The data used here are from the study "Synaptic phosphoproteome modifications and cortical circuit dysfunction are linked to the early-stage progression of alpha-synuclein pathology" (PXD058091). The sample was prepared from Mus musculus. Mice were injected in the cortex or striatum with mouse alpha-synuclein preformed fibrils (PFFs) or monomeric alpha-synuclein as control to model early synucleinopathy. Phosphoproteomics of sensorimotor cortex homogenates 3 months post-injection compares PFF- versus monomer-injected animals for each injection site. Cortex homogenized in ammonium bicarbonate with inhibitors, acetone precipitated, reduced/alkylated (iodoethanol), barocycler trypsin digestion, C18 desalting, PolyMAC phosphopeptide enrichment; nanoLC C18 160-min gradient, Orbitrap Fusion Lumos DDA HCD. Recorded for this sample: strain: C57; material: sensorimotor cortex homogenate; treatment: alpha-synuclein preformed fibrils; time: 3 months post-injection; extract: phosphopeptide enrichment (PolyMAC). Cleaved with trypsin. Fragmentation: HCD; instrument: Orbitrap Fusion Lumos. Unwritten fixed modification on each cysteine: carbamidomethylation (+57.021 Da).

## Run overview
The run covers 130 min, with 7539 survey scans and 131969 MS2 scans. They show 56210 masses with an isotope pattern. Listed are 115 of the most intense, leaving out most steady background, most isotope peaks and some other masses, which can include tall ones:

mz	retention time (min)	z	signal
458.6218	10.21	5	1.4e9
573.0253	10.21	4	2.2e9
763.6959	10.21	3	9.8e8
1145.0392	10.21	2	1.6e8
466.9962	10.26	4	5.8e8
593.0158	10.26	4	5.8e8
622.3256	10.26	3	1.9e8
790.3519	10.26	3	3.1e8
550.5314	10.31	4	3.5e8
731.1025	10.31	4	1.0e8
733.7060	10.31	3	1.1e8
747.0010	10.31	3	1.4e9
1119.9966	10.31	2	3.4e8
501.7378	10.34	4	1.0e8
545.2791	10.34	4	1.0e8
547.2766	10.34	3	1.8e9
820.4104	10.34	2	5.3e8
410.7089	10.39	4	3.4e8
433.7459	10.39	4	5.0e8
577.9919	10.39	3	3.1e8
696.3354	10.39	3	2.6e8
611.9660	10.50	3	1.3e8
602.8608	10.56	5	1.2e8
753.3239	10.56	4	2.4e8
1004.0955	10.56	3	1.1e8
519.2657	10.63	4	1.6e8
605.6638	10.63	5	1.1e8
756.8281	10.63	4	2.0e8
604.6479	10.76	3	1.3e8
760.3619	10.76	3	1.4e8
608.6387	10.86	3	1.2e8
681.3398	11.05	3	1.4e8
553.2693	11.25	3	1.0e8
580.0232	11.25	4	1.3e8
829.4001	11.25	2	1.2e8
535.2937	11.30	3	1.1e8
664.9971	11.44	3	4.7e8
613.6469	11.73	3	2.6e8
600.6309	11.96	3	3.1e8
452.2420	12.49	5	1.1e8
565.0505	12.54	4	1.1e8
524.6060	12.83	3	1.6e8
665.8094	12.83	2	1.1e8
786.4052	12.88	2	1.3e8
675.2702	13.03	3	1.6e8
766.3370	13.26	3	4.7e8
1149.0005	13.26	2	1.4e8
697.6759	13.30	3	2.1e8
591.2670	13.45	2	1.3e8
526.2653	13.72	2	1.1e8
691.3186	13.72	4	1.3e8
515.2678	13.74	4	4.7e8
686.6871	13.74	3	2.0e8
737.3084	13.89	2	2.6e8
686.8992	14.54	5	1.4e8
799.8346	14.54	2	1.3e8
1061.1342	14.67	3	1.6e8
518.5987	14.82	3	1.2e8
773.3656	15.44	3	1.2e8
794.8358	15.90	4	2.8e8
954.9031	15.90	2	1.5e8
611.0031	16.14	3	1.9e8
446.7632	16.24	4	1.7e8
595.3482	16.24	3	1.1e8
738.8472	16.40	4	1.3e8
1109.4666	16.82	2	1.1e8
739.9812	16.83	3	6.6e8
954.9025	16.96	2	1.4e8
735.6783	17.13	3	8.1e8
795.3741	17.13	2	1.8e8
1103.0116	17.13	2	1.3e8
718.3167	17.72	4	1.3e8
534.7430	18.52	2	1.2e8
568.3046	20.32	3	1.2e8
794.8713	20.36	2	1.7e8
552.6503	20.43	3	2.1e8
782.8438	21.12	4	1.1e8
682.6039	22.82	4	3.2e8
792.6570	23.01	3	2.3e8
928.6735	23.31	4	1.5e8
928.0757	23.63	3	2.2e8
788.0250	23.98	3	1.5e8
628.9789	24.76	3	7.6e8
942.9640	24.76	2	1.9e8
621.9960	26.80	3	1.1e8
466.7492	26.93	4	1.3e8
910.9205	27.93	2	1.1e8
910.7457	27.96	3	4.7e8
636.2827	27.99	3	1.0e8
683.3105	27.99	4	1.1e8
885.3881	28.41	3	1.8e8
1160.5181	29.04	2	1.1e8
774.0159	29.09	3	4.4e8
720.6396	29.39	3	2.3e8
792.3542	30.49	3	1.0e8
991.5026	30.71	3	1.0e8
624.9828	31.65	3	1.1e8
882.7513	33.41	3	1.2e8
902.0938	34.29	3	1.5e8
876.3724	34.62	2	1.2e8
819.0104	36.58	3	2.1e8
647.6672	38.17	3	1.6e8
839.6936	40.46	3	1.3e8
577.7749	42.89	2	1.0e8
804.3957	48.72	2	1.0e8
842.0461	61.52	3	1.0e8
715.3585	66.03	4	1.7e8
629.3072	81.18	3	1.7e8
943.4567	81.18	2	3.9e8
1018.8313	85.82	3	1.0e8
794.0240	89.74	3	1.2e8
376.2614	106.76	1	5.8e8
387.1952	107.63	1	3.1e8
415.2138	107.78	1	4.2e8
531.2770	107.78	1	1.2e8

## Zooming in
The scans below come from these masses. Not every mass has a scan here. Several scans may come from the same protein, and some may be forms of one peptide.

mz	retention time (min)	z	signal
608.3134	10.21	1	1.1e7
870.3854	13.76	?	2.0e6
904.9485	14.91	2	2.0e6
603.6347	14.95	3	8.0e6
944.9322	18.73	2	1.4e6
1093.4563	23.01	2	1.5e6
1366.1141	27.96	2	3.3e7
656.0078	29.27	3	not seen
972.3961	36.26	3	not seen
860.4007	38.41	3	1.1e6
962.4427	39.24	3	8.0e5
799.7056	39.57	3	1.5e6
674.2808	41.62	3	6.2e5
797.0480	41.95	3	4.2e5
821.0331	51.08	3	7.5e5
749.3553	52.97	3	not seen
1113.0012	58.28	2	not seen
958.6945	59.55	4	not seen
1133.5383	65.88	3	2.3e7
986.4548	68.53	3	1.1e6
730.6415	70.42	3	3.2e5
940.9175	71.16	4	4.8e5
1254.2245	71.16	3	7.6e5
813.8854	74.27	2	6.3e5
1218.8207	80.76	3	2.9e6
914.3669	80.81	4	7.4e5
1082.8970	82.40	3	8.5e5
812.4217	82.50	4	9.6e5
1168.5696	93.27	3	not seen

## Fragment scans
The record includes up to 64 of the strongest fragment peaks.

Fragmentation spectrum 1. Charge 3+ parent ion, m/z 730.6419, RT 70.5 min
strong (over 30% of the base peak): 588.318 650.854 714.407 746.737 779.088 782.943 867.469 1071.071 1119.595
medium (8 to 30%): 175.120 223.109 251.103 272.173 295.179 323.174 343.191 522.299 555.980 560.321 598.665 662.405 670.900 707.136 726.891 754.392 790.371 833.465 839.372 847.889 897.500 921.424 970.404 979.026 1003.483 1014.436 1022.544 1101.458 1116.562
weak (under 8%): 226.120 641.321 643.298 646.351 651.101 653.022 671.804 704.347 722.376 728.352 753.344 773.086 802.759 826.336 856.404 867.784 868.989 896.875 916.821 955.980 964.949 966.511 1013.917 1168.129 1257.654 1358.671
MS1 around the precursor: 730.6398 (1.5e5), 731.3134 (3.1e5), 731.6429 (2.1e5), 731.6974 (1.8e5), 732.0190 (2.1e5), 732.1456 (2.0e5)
Call: YSFDGDYGALFQSHS[Phospho]YPR (prob. 80%); YSFDGDYGALFQS[Phospho]HSYPR (prob. 15%)
Positional isomers that this scan does not fully resolve.
Peak labels for the leading candidate: a(2) 223.109, b(2) 251.103, y(14)^2+ 839.372, y(1) 175.120, y(16)-98^2+ 921.424, y(2) 272.173, y(8)-98 1003.483, y(15)-98^2+ 847.889, y(14)-98^2+ 790.371, y(16)^2+ 970.404, y(9)-98 1116.562, y(8) 1101.458, y(12)^2+ 753.344, y(12)-98^2+ 704.347, y(11)^2+ 671.804, y(17)-98^2+ 964.949, y(15)^2+ 896.875, y(5)-98 641.321, y(7)-98 856.404, y(10)^2+ 643.298, y(6)-98 728.352, y(17)^2+ 1013.917, y(6) 826.336

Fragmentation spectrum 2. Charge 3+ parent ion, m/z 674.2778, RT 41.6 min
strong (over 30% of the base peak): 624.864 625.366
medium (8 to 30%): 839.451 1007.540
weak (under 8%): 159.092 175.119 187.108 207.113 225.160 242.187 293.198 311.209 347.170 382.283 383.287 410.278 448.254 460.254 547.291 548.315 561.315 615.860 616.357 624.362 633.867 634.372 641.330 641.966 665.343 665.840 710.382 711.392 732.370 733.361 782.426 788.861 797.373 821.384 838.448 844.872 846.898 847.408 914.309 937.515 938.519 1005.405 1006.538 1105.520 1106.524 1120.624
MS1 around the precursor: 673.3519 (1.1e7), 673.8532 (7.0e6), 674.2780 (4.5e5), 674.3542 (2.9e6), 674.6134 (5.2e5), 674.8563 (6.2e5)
Call: SFS[Phospho]EDREDGWGQSLGDR (prob. 75%); S[Phospho]FSEDREDGWGQSLGDR (prob. 10%)
Positional isomers that this scan does not fully resolve.
Peak labels for the leading candidate: y(15)-98^2+ 844.872, y(7) 732.370, y(5) 547.291, y(1) 175.119, immonium W 159.092, a(2) 207.113, y(3) 347.170, y(4) 460.254, b(7)-17 914.309, b(9)-98 1005.405

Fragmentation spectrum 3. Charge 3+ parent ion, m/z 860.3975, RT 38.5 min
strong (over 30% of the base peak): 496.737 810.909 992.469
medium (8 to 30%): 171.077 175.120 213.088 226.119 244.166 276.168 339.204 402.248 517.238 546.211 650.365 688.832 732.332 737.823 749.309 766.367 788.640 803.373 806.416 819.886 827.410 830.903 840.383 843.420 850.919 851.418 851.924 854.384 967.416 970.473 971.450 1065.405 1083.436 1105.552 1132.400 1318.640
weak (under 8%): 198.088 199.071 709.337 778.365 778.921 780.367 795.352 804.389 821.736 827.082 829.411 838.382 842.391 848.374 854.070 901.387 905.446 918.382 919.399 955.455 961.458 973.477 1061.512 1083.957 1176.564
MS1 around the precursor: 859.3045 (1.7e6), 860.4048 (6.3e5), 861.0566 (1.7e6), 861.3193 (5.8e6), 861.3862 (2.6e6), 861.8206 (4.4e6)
Call: [Gln->pyro-Glu]-QDS[Phospho]QGQKTEPLQALPEGPAHCPK (prob. 55%); [Gln->pyro-Glu]-QDSQGQKT[Phospho]EPLQALPEGPAHCPK (prob. 35%)
Positional isomers that this scan does not fully resolve.
Peak labels for the leading candidate: y(9) 992.469, y(9)^2+ 496.737, b(9) 1065.405, b(13)^2+ 737.823, PLQ internal 339.204, b(13)-98^2+ 688.832, b(9)-98 967.416, y(7) 766.367, y(2) 244.166, precursor-18^3+ 854.384, GPA internal 226.119, y(10) 1105.552, y(11) 1176.564, b(8)-98 838.382, y(6) 709.337, a(2) 199.071

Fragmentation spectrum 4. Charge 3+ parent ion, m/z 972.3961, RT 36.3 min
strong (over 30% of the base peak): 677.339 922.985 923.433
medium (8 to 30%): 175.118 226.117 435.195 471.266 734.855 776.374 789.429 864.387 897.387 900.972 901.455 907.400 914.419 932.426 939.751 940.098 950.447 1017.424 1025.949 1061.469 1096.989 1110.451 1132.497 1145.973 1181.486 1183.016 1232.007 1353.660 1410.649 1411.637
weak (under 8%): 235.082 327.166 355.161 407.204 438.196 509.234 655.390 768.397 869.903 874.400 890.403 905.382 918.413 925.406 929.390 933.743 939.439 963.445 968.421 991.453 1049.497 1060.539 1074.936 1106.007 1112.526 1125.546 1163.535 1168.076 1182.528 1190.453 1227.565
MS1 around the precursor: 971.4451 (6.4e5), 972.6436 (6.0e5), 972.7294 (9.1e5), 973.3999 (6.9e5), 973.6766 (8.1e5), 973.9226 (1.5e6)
Call: GPAETAAADS[Phospho]EADT[Phospho]DPEEERIEAGPAR (prob. 90%)
Peak labels: y(12)^2+ 677.339, y(23)-98^2+ 1232.007, b(3) 226.117, y(14)-98^2+ 776.374, y(21)-98^2+ 1145.973, y(22)-98^2+ 1181.486, y(5) 471.266, y(12) 1353.660, y(18)-98^2+ 1017.424, y(20)-98^2+ 1110.451, y(1) 175.118, y(13)^2+ 734.855, y(19)-98^2+ 1074.936, b(4) 355.161, b(6)-18 509.234, a(4) 327.166, b(5)-18 438.196

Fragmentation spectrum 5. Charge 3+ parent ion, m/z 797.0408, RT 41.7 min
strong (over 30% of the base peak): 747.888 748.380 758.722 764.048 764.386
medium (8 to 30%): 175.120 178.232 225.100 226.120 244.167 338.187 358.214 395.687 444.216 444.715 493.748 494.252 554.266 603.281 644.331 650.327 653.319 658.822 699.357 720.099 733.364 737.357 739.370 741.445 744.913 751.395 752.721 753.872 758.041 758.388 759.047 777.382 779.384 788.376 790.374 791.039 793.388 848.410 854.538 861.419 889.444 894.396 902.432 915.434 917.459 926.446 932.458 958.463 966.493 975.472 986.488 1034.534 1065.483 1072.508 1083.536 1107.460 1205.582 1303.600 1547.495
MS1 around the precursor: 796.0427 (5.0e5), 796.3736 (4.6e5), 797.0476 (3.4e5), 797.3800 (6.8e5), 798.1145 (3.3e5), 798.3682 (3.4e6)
Call: RGHYEFPVVDDLSS[Phospho]GDTKER via the M+2 peak (prob. 25%); RGHYEFPVVDDLS[Phospho]SGDTKER via the M+2 peak (prob. 15%); RGHYEFPVVDDLSSGDT[Phospho]KER via the M+2 peak (prob. 10%)
Positional isomers that this scan does not fully resolve.
Peak labels for the leading candidate: b(6) 790.374, b(7)^2+ M+1 444.715, y(1) 175.120, b(8) 986.488, b(8)^2+ M+1 494.252, b(7)^2+ 444.216, b(6)^2+ 395.687, b(8)^2+ 493.748

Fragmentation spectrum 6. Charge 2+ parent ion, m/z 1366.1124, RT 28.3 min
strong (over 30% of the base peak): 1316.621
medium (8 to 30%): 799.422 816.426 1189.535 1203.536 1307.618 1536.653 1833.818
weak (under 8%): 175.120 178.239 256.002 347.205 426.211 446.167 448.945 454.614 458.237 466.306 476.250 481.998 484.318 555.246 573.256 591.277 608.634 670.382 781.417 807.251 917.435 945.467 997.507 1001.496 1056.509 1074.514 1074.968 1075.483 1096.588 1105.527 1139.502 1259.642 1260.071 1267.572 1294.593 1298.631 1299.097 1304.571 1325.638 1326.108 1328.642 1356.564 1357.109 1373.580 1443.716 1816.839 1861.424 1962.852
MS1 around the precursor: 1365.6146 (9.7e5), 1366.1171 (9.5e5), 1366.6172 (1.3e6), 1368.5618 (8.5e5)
Call: not identified

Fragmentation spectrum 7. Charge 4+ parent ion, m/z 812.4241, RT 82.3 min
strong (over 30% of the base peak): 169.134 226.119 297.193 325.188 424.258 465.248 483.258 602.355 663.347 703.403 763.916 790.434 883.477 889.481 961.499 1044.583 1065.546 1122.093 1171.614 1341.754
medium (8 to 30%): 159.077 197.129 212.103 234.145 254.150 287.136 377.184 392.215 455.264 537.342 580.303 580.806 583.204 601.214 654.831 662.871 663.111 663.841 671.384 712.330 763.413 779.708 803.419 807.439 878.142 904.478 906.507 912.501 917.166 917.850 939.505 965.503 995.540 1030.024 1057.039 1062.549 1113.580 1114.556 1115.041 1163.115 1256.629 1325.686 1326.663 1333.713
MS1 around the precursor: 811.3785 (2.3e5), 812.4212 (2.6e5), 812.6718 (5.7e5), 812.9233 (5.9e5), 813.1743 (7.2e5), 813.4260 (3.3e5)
Call: ASAGPVPGAVVIAEGLHPSLPS[Phospho]PTGNSTPLGTSK (prob. 98%)
Peak labels: y(6) 602.355, AGPV internal 325.188, y(10) 961.499, b(6) 483.258, y(14)-98^2+ 663.347, PGAVV internal 424.258, y(23)-98^2+ 1122.093, b(6)-18 465.248, y(22)-98^2+ 1065.546, y(8) 790.434, PV-28 internal 169.134, b(17)^2+ 763.916, y(7) 703.403, AGP internal 226.119, y(9) 904.478, b(4) 287.136, y(14)^2+ 712.330, a(6) 455.264, y(28)-98^2+ 1333.713, y(14)-98 1325.686, y(11) 1062.549, b(11) 906.507, b(3)-18 212.103, PV internal 197.129, y(21)-98^2+ 1030.024, b(10) 807.439, PGAVVI internal 537.342, y(20)-98^2+ 965.503, y(4) 392.215, y(2) 234.145, GPV internal 254.150, b(2) 159.077, b(20)^2+ 912.501, b(22)-98^2+ 995.540

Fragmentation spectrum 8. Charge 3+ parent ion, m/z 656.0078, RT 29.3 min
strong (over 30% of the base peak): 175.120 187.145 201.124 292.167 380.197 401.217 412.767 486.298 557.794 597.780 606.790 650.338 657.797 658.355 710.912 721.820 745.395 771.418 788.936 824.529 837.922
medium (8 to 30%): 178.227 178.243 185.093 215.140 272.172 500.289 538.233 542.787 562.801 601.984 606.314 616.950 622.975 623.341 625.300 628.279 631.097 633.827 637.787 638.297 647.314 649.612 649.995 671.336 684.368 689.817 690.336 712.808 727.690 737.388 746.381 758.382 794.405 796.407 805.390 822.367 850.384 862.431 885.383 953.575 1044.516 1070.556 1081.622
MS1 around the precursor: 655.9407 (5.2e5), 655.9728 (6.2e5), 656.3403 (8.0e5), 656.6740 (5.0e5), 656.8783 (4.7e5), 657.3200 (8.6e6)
Call: YKSS[Phospho]PEIQEPIKPLEK (prob. 75%); YKS[Phospho]SPEIQEPIKPLEK (prob. 10%)
Positional isomers that this scan does not fully resolve.
Peak labels for the leading candidate: y(7) 824.529, y(14)-98^2+ 788.936, y(12)^2+ 710.912, y(7)^2+ 412.767, precursor-17^3+ 650.338, y(4) 486.298, b(2) 292.167, y(14)^2+ 837.922, b(7) 885.383, precursor-98^3+ 623.341, y(13)^2+ 794.405, y(8) 953.575, precursor-18^3+ 649.995, b(9)-98 1044.516, y(9) 1081.622

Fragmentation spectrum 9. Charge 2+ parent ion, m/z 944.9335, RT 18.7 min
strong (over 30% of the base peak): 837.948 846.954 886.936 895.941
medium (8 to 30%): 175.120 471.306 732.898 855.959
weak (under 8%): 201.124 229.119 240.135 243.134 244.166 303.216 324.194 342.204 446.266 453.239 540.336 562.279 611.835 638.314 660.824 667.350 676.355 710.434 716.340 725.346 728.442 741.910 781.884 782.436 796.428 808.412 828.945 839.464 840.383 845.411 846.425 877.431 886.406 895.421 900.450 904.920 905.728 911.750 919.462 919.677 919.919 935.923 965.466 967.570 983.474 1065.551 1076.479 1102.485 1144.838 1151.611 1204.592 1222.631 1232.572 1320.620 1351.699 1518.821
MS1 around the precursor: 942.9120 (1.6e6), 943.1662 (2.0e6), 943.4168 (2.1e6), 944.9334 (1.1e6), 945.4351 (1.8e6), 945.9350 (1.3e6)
Call: EVIEAS[Phospho]DKEGLS[Phospho]PAKR (prob. 99%)
Peak labels: precursor-98^2+ 895.941, y(4) 471.306, y(1) 175.120, y(14)-98^2+ 781.884, b(2) 229.119, y(13)-98^2+ 725.346, y(12)-98^2+ 660.824, y(9)-98 967.570, y(7)-98 710.434, y(9) 1065.551, precursor-18^2+ 935.923, y(7) 808.412, b(3) 342.204, b(3)-18 324.194, y(2) 303.216, b(9)-98 983.474, a(2) 201.124, b(4)-18 453.239

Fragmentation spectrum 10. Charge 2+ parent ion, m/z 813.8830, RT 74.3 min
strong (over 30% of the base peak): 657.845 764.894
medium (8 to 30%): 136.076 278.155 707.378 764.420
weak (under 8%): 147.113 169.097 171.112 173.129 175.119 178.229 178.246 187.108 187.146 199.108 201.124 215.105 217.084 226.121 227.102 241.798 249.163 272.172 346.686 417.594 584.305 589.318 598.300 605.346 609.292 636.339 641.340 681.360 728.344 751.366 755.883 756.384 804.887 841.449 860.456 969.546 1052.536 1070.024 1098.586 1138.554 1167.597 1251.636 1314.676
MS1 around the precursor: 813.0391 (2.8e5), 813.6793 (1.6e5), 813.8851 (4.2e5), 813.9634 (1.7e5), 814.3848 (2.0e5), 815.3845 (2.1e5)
Call: DVFS[Phospho]EKSLSYLMK (prob. 99%)
Peak labels: precursor-98^2+ 764.894, y(11)-98^2+ 657.845, y(2) 278.155, immonium Y 136.076, y(12)-98^2+ 707.378, y(1) 147.113, a(2) 187.108, b(10)-98 1138.554, y(11)-98 1314.676, y(8) 969.546, b(11)-98 1251.636, y(7) 841.449, b(2) 215.105, y(9) 1098.586, SL internal 201.124, y(10)-98 1167.597, precursor-18^2+ 804.887, y(10)-98^2+ 584.305, y(5) 641.340, SL-28 internal 173.129

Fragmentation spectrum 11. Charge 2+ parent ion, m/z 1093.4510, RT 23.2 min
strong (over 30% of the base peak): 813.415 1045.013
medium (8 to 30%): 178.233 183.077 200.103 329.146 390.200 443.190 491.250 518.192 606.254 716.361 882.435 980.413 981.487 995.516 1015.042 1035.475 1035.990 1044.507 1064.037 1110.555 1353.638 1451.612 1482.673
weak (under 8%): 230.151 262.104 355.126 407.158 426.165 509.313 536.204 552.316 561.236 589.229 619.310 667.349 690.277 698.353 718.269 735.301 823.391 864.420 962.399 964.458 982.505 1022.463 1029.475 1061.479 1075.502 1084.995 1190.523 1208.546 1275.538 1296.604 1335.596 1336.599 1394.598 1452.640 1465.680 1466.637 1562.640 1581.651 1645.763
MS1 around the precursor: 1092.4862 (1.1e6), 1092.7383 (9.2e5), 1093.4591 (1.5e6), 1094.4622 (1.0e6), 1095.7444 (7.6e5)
Call: AQENYEGGEEVS[Phospho]PPQTKDQ (prob. 90%)
Peak labels: y(7) 813.415, y(13)-98 1353.638, b(2) 200.103, y(6) 716.361, y(13) 1451.612, b(5) 606.254, y(8) 980.413, y(4) 491.250, y(8)-98 882.435, y(3) 390.200, y(14)-98 1482.673, b(2)-17 183.077, b(4) 443.190, b(3) 329.146, y(10)-98 1110.555, y(9)-18 1061.479, PPQTK internal 552.316, b(4)-17 426.165, b(5)-17 589.229, y(14)-18 1562.640, y(12)-98 1296.604, y(12) 1394.598, b(6)-17 718.269, b(6) 735.301, ENY internal 407.158, y(6)-18 698.353, TK internal 230.151, ENYE internal 536.204, y(10)-18 1190.523, y(8)-18 962.399, y(2) 262.104, y(5) 619.310

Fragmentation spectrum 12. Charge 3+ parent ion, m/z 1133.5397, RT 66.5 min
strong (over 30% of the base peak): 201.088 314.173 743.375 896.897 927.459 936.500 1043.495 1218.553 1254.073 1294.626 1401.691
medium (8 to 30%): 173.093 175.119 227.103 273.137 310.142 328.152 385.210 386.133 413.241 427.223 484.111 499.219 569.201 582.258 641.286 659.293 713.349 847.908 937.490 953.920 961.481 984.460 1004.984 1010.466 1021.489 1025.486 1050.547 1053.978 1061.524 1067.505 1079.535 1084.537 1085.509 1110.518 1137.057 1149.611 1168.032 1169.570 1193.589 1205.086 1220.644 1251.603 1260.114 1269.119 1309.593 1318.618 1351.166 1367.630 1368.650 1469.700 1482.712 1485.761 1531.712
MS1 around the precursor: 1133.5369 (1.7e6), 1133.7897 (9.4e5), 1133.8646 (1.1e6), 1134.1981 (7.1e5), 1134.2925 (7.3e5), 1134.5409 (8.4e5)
Call: S[Phospho]NSDITISDIDTEDVLDQHAVNPNTGAALHR (prob. 70%); SNS[Phospho]DITISDIDTEDVLDQHAVNPNTGAALHR (prob. 20%)
Positional isomers that this scan does not fully resolve.
Peak labels for the leading candidate: y(24)^2+ 1294.626, y(26)^2+ 1401.691, y(9) 936.500, y(10) 1050.547, y(25)^2+ 1351.166, y(21)^2+ 1137.057, y(22)^2+ 1193.589, b(5)-98 499.219, y(20)^2+ 1079.535, b(4) 484.111, y(1) 175.119, y(14) 1485.761, y(12) 1220.644, b(4)-98 386.133, y(11) 1149.611, b(7)-98 713.349, b(26)-98^2+ 1367.630

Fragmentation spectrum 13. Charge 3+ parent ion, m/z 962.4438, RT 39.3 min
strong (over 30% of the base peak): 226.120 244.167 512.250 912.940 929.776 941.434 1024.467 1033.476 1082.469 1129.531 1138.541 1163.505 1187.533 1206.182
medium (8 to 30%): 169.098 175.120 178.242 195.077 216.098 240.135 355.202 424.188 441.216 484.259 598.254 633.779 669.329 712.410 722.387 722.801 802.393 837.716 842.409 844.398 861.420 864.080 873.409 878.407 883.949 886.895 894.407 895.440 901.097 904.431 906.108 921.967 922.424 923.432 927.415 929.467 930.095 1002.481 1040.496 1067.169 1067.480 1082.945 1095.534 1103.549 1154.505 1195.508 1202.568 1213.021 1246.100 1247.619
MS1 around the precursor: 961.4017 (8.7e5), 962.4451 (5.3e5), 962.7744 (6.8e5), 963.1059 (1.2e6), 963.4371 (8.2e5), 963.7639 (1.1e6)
Call: APQSGAPLPSS[Phospho]GNEQHSSASIFEHVDR (prob. 70%); APQSGAPLPSSGNEQHS[Phospho]SASIFEHVDR (prob. 10%); APQSGAPLPSSGNEQHSS[Phospho]ASIFEHVDR (prob. 10%)
Positional isomers that this scan does not fully resolve.
Peak labels for the leading candidate: y(21)-98^2+ 1138.541, y(19)-98^2+ 1033.476, precursor-98^3+ 929.776, y(17)-98^2+ 941.434, y(19)^2+ 1082.469, y(21)^2+ 1187.533, b(6) 512.250, GAP internal 226.120, b(2) 169.098, y(1) 175.120, y(24)-98^2+ 1246.100, y(11) 1247.619, y(23)-98^2+ 1202.568, b(8) 722.387, y(15)^2+ 878.407, y(6) 802.393, b(5) 441.216, SGA internal 216.098, b(5)-17 424.188

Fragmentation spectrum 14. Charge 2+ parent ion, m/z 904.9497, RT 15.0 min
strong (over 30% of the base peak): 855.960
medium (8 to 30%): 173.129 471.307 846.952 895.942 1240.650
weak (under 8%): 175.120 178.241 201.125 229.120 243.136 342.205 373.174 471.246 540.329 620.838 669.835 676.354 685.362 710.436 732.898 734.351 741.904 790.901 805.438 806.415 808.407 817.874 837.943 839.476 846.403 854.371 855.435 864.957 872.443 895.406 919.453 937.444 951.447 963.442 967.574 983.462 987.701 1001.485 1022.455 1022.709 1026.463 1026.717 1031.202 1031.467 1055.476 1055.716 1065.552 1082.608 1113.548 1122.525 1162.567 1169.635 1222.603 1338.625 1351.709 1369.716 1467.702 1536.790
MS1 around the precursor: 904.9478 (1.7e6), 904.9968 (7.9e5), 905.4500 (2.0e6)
Against scan 9, this peptide measures about 79.97 Da lighter. Recurring here: scan 9's b(2), b(3), y(1), y(4), y(7) and y(9).
Call: EVIEASDKEGLS[Phospho]PAKR (prob. 99%)
Peak labels: precursor-98^2+ 855.960, y(4) 471.307, precursor-18^2+ 895.942, y(12)-98 1240.650, y(14)-98^2+ 741.904, y(1) 175.120, y(11)-98 1169.635, b(2) 229.120, y(13)-98^2+ 685.362, y(13)-98 1369.716, y(7)-98 710.436, y(8)-98 839.476, y(9)-98 967.574, a(2) 201.125, y(12)-98^2+ 620.838, y(9) 1065.552, b(15)-98 1536.790, b(9) 1001.485, b(3) 342.205, y(13)^2+ 734.351, y(12) 1338.625, b(9)-18 983.462, y(13) 1467.702, y(10)-98 1082.608, y(7) 808.407, y(8)-18 919.453, b(4) 471.246, y(12)^2+ 669.835, IE internal 243.136, b(8) 872.443, y(10)-18 1162.567, y(14)^2+ 790.901, DKE internal 373.174, y(8) 937.444, y(5)-98 540.329

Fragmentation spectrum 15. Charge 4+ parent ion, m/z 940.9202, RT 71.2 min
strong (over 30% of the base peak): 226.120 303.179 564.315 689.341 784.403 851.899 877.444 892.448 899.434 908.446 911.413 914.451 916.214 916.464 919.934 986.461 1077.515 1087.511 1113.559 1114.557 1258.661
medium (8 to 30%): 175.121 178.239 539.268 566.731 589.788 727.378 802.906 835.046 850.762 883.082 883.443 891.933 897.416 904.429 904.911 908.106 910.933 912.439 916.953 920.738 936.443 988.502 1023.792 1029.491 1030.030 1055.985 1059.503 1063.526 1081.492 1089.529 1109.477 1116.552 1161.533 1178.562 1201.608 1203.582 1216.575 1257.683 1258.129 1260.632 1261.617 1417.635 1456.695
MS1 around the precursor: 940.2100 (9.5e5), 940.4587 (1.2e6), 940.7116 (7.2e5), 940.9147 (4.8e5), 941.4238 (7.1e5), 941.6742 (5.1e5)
Call: RPYTGNPQYTY[Phospho]NNWSPPVQSNETSN[Deamidated]GYFLER (prob. 90%)
Peak labels: y(8) 986.461, b(6) 689.341, y(9) 1087.511, y(6) 784.403, y(7) 899.434, b(8) 914.451, y(16)^2+ 919.934, y(4) 564.315, y(16)-17^2+ 911.413, b(9) 1077.515, y(12) 1417.635, y(5) 727.378, b(10)^2+ 589.788, y(16)-18^2+ 910.933, b(9)^2+ 539.268, b(10) 1178.562, b(9)-18 1059.503, b(8)-17 897.416, y(10) 1216.575, y(1) 175.121, b(10)-17 1161.533

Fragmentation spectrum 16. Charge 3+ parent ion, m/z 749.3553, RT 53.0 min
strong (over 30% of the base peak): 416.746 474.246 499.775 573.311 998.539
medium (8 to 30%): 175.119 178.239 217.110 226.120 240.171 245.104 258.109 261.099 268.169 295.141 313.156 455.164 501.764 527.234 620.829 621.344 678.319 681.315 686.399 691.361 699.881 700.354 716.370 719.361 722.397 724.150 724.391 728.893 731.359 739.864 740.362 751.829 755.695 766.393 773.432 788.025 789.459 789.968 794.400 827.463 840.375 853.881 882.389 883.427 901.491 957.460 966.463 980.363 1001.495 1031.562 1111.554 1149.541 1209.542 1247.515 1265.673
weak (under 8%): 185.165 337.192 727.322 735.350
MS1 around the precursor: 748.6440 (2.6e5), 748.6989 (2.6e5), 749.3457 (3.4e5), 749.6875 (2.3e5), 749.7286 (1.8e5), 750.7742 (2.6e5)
Call: QSGT[Phospho]PPGM[Oxidation]GAPGIPGASIVGGAGGR via the M+1 peak (prob. 75%); QS[Phospho]GTPPGM[Oxidation]GAPGIPGASIVGGAGGR via the M+1 peak (prob. 15%)
Positional isomers that this scan does not fully resolve.
Peak labels for the leading candidate: y(12) 998.539, y(12)^2+ 499.775, y(7) 573.311, y(6) 474.246, b(10)-98 882.389, precursor-98^3+ 716.370, b(10) 980.363, y(11) 901.491, b(13)-98 1149.541, y(9) 773.432, b(13) 1247.515, y(1) 175.119, PGI internal 268.169, PPGM[Oxidation]GA internal 527.234, y(8) 686.399, GAP internal 226.120

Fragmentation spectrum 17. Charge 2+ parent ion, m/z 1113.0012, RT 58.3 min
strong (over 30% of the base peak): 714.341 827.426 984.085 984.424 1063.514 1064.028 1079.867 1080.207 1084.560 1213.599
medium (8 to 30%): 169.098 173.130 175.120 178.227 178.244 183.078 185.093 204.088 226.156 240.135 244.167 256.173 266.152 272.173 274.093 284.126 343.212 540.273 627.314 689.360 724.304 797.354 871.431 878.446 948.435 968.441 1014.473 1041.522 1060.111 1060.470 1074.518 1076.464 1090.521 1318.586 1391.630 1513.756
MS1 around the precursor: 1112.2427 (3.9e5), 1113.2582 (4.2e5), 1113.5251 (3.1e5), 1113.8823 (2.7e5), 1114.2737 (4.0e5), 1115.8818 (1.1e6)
Call: S[Phospho]SAGSLESNVEGSIISSPHMR (prob. 60%); SS[Phospho]AGSLESNVEGSIISSPHMR (prob. 15%); SSAGS[Phospho]LESNVEGSIISSPHMR (prob. 15%)
Positional isomers that this scan does not fully resolve.
Peak labels for the leading candidate: precursor-98^2+ 1064.028, y(11) 1213.599, y(10) 1084.560, y(6) 714.341, y(7) 827.426, y(1) 175.120, y(14) 1513.756, y(4) 540.273, y(16)^2+ 878.446, y(5) 627.314

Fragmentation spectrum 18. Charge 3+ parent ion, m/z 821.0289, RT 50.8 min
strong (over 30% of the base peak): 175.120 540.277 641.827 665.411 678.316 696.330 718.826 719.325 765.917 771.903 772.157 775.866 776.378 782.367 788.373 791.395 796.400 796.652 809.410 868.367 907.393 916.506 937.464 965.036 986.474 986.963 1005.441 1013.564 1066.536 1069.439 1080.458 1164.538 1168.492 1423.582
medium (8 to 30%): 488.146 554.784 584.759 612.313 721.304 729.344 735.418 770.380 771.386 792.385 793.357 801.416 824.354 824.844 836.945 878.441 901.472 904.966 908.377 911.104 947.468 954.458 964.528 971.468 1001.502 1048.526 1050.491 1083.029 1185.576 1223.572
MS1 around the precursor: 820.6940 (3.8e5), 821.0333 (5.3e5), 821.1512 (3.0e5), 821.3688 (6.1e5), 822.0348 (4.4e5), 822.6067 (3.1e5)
Call: RSSAGS[Phospho]LESNVEGSIISS[Phospho]PHMR (prob. 40%); RSS[Phospho]AGSLESNVEGSIISS[Phospho]PHMR (prob. 20%); RS[Phospho]SAGSLESNVEGSIISS[Phospho]PHMR (prob. 20%)
Positional isomers that this scan does not fully resolve.
Peak labels for the leading candidate: precursor-98^3+ 788.373, b(10) 1069.439, y(7) 907.393, y(7)-98 809.410, b(11) 1168.492, b(8) 868.367, y(4) 540.277, y(6)-98 696.330, b(14)-18 1423.582, y(10) 1164.538, y(1) 175.120, y(10)-98 1066.536, b(11)^2+ 584.759, b(10)-98 971.468, b(8)-98 770.380, b(14)^2+ 721.304

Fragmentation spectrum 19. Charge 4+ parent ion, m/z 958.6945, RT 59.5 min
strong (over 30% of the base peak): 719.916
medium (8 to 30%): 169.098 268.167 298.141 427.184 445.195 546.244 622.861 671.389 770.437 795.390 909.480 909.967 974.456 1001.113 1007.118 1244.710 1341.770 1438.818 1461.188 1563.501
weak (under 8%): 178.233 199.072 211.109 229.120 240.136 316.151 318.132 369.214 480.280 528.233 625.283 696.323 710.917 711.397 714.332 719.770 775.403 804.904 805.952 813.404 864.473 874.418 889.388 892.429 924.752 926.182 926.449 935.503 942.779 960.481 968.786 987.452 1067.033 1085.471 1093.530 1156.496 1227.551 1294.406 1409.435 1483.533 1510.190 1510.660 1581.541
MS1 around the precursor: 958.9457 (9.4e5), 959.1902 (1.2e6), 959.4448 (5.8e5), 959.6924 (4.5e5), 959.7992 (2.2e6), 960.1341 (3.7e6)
Call: ES[Phospho]WPGMGSGEAPAPQPPEEVT[Phospho]VPPAPPNRRPPSPR (prob. 45%); ES[Phospho]WPGMGS[Phospho]GEAPAPQPPEEVTVPPAPPNRRPPSPR (prob. 10%); ESWPGMGS[Phospho]GEAPAPQPPEEVT[Phospho]VPPAPPNRRPPSPR (prob. 5%)
Positional isomers that this scan does not fully resolve.
Peak labels for the leading candidate: y(13)^2+ 719.916, y(12)^2+ 671.389, y(11)^2+ 622.861, y(11) 1244.710, y(13) 1438.818, y(12) 1341.770, b(2)-98 199.072, y(34)^4+ 926.449, y(13)-18^2+ 710.917, APA internal 240.136, y(13)^3+ 480.280, y(13)-17^2+ 711.397

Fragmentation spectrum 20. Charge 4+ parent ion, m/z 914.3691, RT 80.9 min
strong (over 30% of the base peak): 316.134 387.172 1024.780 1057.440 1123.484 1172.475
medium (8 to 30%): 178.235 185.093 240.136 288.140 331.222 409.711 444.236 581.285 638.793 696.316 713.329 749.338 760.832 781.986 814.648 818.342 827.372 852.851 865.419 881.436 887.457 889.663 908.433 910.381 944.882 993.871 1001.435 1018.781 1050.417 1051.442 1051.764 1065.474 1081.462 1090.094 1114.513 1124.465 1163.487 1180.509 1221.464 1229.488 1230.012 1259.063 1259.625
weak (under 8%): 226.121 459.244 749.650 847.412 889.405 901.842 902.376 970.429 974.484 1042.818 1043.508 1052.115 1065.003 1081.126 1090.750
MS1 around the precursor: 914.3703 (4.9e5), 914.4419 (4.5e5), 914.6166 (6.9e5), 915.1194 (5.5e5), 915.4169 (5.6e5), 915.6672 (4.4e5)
Call: [Acetyl]-AAMAPGGGGSGSGVNPFLS[Phospho]DS[Phospho]DEDDDEVAATEDRR (prob. 99%)
Peak labels: b(3) 316.134, b(4) 387.172, y(20)-98^2+ 1172.475, y(17)-98^2+ 993.871, y(18)-98^2+ 1050.417, b(2) 185.093, y(13)^2+ 760.832, a(3) 288.140, b(14)-18 1081.462, y(31)^3+ 1090.094, y(11)^2+ 638.793, y(7)^2+ 409.711, y(16)-98^2+ 910.381, y(10)^2+ 581.285, y(21)-98^2+ 1229.488, y(15)-98^2+ 852.851, y(20)^3+ 814.648, y(20)^2+ 1221.464, y(2) 331.222, y(14)^2+ 818.342, y(12)^2+ 696.316, y(15)^2+ 901.842, y(8)^2+ 459.244, y(5)^3+ 226.121

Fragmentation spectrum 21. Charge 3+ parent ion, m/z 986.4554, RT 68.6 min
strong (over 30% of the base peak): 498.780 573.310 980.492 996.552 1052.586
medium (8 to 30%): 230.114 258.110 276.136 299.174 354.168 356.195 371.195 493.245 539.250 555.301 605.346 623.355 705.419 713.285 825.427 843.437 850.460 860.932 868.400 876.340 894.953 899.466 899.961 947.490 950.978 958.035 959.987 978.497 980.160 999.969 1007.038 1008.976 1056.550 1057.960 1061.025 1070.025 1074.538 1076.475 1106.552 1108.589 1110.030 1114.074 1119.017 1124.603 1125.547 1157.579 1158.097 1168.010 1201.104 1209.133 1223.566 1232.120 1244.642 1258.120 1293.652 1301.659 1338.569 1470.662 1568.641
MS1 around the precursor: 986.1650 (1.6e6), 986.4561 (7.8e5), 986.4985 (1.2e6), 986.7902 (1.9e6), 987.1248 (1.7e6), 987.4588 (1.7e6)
Call: GLQGPGLGYPTS[Phospho]S[Phospho]TEDLQPGHSSASLIK (prob. 30%); GLQGPGLGYPTSS[Phospho]T[Phospho]EDLQPGHSSASLIK (prob. 15%); GLQGPGLGYPTS[Phospho]ST[Phospho]EDLQPGHSSASLIK (prob. 15%); GLQGPGLGYPT[Phospho]S[Phospho]STEDLQPGHSSASLIK (prob. 10%)
Positional isomers that this scan does not fully resolve.
Peak labels for the leading candidate: y(10) 996.552, y(10)^2+ 498.780, b(6)-17 493.245, y(19)^2+ 1057.960, b(9) 843.437, b(7) 623.355, y(19)-98^2+ 1008.976, y(7) 705.419, y(11) 1124.603, b(9)-18 825.427, b(3) 299.174, y(21)^2+ 1168.010, b(7)-18 605.346, b(4) 356.195, y(21)-98^2+ 1119.017

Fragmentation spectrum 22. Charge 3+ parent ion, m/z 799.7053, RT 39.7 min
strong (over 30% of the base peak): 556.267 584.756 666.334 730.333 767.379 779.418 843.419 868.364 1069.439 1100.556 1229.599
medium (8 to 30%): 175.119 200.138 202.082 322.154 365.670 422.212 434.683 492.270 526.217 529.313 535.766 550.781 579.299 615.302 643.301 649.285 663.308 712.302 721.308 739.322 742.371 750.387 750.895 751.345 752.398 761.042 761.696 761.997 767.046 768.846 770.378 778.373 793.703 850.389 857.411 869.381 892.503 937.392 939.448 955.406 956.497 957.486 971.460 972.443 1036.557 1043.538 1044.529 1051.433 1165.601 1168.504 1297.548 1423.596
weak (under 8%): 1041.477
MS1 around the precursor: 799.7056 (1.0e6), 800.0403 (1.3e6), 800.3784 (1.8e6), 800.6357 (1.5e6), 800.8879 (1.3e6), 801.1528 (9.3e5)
Call: RS[Phospho]SAGSLESNVEGSIISSPHM[Oxidation]R (prob. 35%); RSS[Phospho]AGSLESNVEGSIISSPHM[Oxidation]R (prob. 35%); RSSAGS[Phospho]LESNVEGSIISSPHM[Oxidation]R (prob. 25%)
Positional isomers that this scan does not fully resolve.
Peak labels for the leading candidate: y(7) 843.419, y(6) 730.333, y(10) 1100.556, b(10) 1069.439, y(11) 1229.599, b(8) 868.364, b(11)^2+ 584.756, y(7)-64 779.418, y(6)-64 666.334, precursor-98^3+ M+1 767.379, y(4) 556.267, y(5) 643.301, b(14)-18 1423.596, b(11) 1168.504, y(8) 956.497, y(11)-64 1165.601, b(14)^2+ 721.308, y(10)-64 1036.557, b(14)-18^2+ 712.302, b(10)-18^2+ 526.217, precursor-98^3+ 767.046, b(9)-18 937.392, y(7)^2+ 422.212, y(9) 1043.538, b(8)^2+ 434.683, b(10)-98 971.460, b(12) 1297.548, b(12)^2+ 649.285, b(10)-18 1051.433, precursor-18^3+ 793.703, b(7) 739.322, b(8)-98 770.378, y(8)-64 892.503, y(2) 322.154, y(4)-64 492.270, y(5)-64 579.299, b(9)-98 857.411, y(10)^2+ 550.781, y(1) 175.119, b(15)-18^2+ 768.846, y(6)^2+ 365.670, y(11)^2+ 615.302, SN internal 202.082, b(11)-98^2+ 535.766, precursor-64^3+ 778.373

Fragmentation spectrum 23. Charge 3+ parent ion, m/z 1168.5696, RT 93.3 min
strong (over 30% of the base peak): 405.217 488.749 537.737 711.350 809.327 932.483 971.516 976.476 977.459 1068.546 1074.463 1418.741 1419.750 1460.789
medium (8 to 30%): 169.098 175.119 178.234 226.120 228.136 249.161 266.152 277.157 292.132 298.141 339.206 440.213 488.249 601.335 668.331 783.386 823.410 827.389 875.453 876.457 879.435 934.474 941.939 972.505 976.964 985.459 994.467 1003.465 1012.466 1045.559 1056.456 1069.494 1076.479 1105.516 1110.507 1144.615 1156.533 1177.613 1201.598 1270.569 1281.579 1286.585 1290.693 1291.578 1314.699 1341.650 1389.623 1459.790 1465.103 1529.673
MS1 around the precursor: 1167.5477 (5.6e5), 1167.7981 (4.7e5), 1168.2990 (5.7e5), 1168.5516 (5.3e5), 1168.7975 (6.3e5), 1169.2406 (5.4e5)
Call: [Gln->pyro-Glu]-QLGLAKDPLEEIQPLNDLDESQPPAPGS[Phospho]PESR (prob. 90%)
Peak labels: y(10)^2+ 537.737, y(10)-98 976.476, y(7) 809.327, y(10) 1074.463, y(7)-98 711.350, y(10)-98^2+ 488.749, b(13) M+1 1419.750, b(13) 1418.741, y(1) 175.119, PPA internal 266.152, APG internal 226.120, y(4) 488.249, y(10)-18 1056.456, PLND internal 440.213, b(11) 1177.613, y(25)-17^2+ 1389.623, y(19)-98^2+ 994.467, IQP internal 339.206, y(9)-98 879.435, PLNDLD internal 668.331, b(12) 1290.693

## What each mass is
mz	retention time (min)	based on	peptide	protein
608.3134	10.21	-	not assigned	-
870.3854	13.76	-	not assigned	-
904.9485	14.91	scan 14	EVIEASDKEGLS[Phospho]PAKR	Prp4k
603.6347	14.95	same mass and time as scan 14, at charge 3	EVIEASDKEGLS[Phospho]PAKR	Prp4k
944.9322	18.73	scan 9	EVIEAS[Phospho]DKEGLS[Phospho]PAKR	Prp4k
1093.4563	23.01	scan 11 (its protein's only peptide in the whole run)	AQENYEGGEEVS[Phospho]PPQTKDQ	Usp9x (rests on one peptide)
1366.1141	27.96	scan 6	not assigned	-
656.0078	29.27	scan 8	YKSS[Phospho]PEIQEPIKPLEK (site uncertain)	Relch
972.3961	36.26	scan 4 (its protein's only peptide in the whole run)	GPAETAAADS[Phospho]EADT[Phospho]DPEEERIEAGPAR	Fbxo31 (rests on one peptide)
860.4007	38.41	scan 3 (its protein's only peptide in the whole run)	[Gln->pyro-Glu]-QDS[Phospho]QGQKTEPLQALPEGPAHCPK (site uncertain)	Disp2 (rests on one peptide)
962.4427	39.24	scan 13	APQSGAPLPSS[Phospho]GNEQHSSASIFEHVDR (site uncertain)	Kiaa1549
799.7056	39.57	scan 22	RS[Phospho]SAGSLESNVEGSIISSPHM[Oxidation]R (site uncertain)	Iqsec1
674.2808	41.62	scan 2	SFS[Phospho]EDREDGWGQSLGDR (site uncertain)	Mast3
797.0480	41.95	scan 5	RGHYEFPVVDDLSS[Phospho]GDTKER via the M+2 peak (only a guess)	Kiaa1549, if the peptide is right
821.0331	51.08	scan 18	RSSAGS[Phospho]LESNVEGSIISS[Phospho]PHMR (site uncertain)	Iqsec1
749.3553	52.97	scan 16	QSGT[Phospho]PPGM[Oxidation]GAPGIPGASIVGGAGGR via the M+1 peak (site uncertain)	Relch
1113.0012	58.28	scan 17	S[Phospho]SAGSLESNVEGSIISSPHMR (site uncertain)	Iqsec1
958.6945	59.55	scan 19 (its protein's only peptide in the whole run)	ES[Phospho]WPGMGSGEAPAPQPPEEVT[Phospho]VPPAPPNRRPPSPR (only a guess)	Kif1c, if the peptide is right (rests on one peptide)
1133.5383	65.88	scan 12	S[Phospho]NSDITISDIDTEDVLDQHAVNPNTGAALHR (site uncertain)	Sipa1l2
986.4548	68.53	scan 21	GLQGPGLGYPTS[Phospho]S[Phospho]TEDLQPGHSSASLIK (only a guess)	Kiaa1549, if the peptide is right
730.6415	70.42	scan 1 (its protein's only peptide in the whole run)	YSFDGDYGALFQSHS[Phospho]YPR (site uncertain)	Lrfn1 (rests on one peptide)
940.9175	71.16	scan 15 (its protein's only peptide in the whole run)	RPYTGNPQYTY[Phospho]NNWSPPVQSNETSN[Deamidated]GYFLER	Usp9x (rests on one peptide)
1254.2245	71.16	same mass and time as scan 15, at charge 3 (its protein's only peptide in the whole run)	RPYTGNPQYTY[Phospho]NNWSPPVQSNETSN[Deamidated]GYFLER	Usp9x (rests on one peptide)
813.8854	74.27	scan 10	DVFS[Phospho]EKSLSYLMK	Mpp3
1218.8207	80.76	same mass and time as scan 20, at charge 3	[Acetyl]-AAMAPGGGGSGSGVNPFLS[Phospho]DS[Phospho]DEDDDEVAATEDRR	Relch
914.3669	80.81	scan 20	[Acetyl]-AAMAPGGGGSGSGVNPFLS[Phospho]DS[Phospho]DEDDDEVAATEDRR	Relch
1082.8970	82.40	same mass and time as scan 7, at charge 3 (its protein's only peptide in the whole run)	ASAGPVPGAVVIAEGLHPSLPS[Phospho]PTGNSTPLGTSK	Tbc1d10b (rests on one peptide)
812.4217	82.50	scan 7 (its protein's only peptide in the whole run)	ASAGPVPGAVVIAEGLHPSLPS[Phospho]PTGNSTPLGTSK	Tbc1d10b (rests on one peptide)
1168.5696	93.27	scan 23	[Gln->pyro-Glu]-QLGLAKDPLEEIQPLNDLDESQPPAPGS[Phospho]PESR	Mast3

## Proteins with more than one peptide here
- Scans 2 and 23: 2 peptides of Microtubule-associated serine/threonine-protein kinase 3 (Mast3, Q3U214). These scans cover residues 343-374 and 748-764 of its 1321 residues.
- Scans 8, 16 and 20: 3 peptides of RAB11-binding protein RELCH (Relch, Q148V7). These scans cover residues 2-36, 140-164 and 241-256 of its 1216 residues.
- Scans 11 and 15: 2 peptides of Ubiquitin specific peptidase 9, X chromosome (Usp9x, G3UZS3). These scans cover residues 204-234 and 327-345 of its 345 residues.
- Scans 17, 18 and 22: 2 peptides of IQ motif and Sec7 domain 1 (Iqsec1, E9PUA3). These scans cover residues 922-943 of its 1099 residues.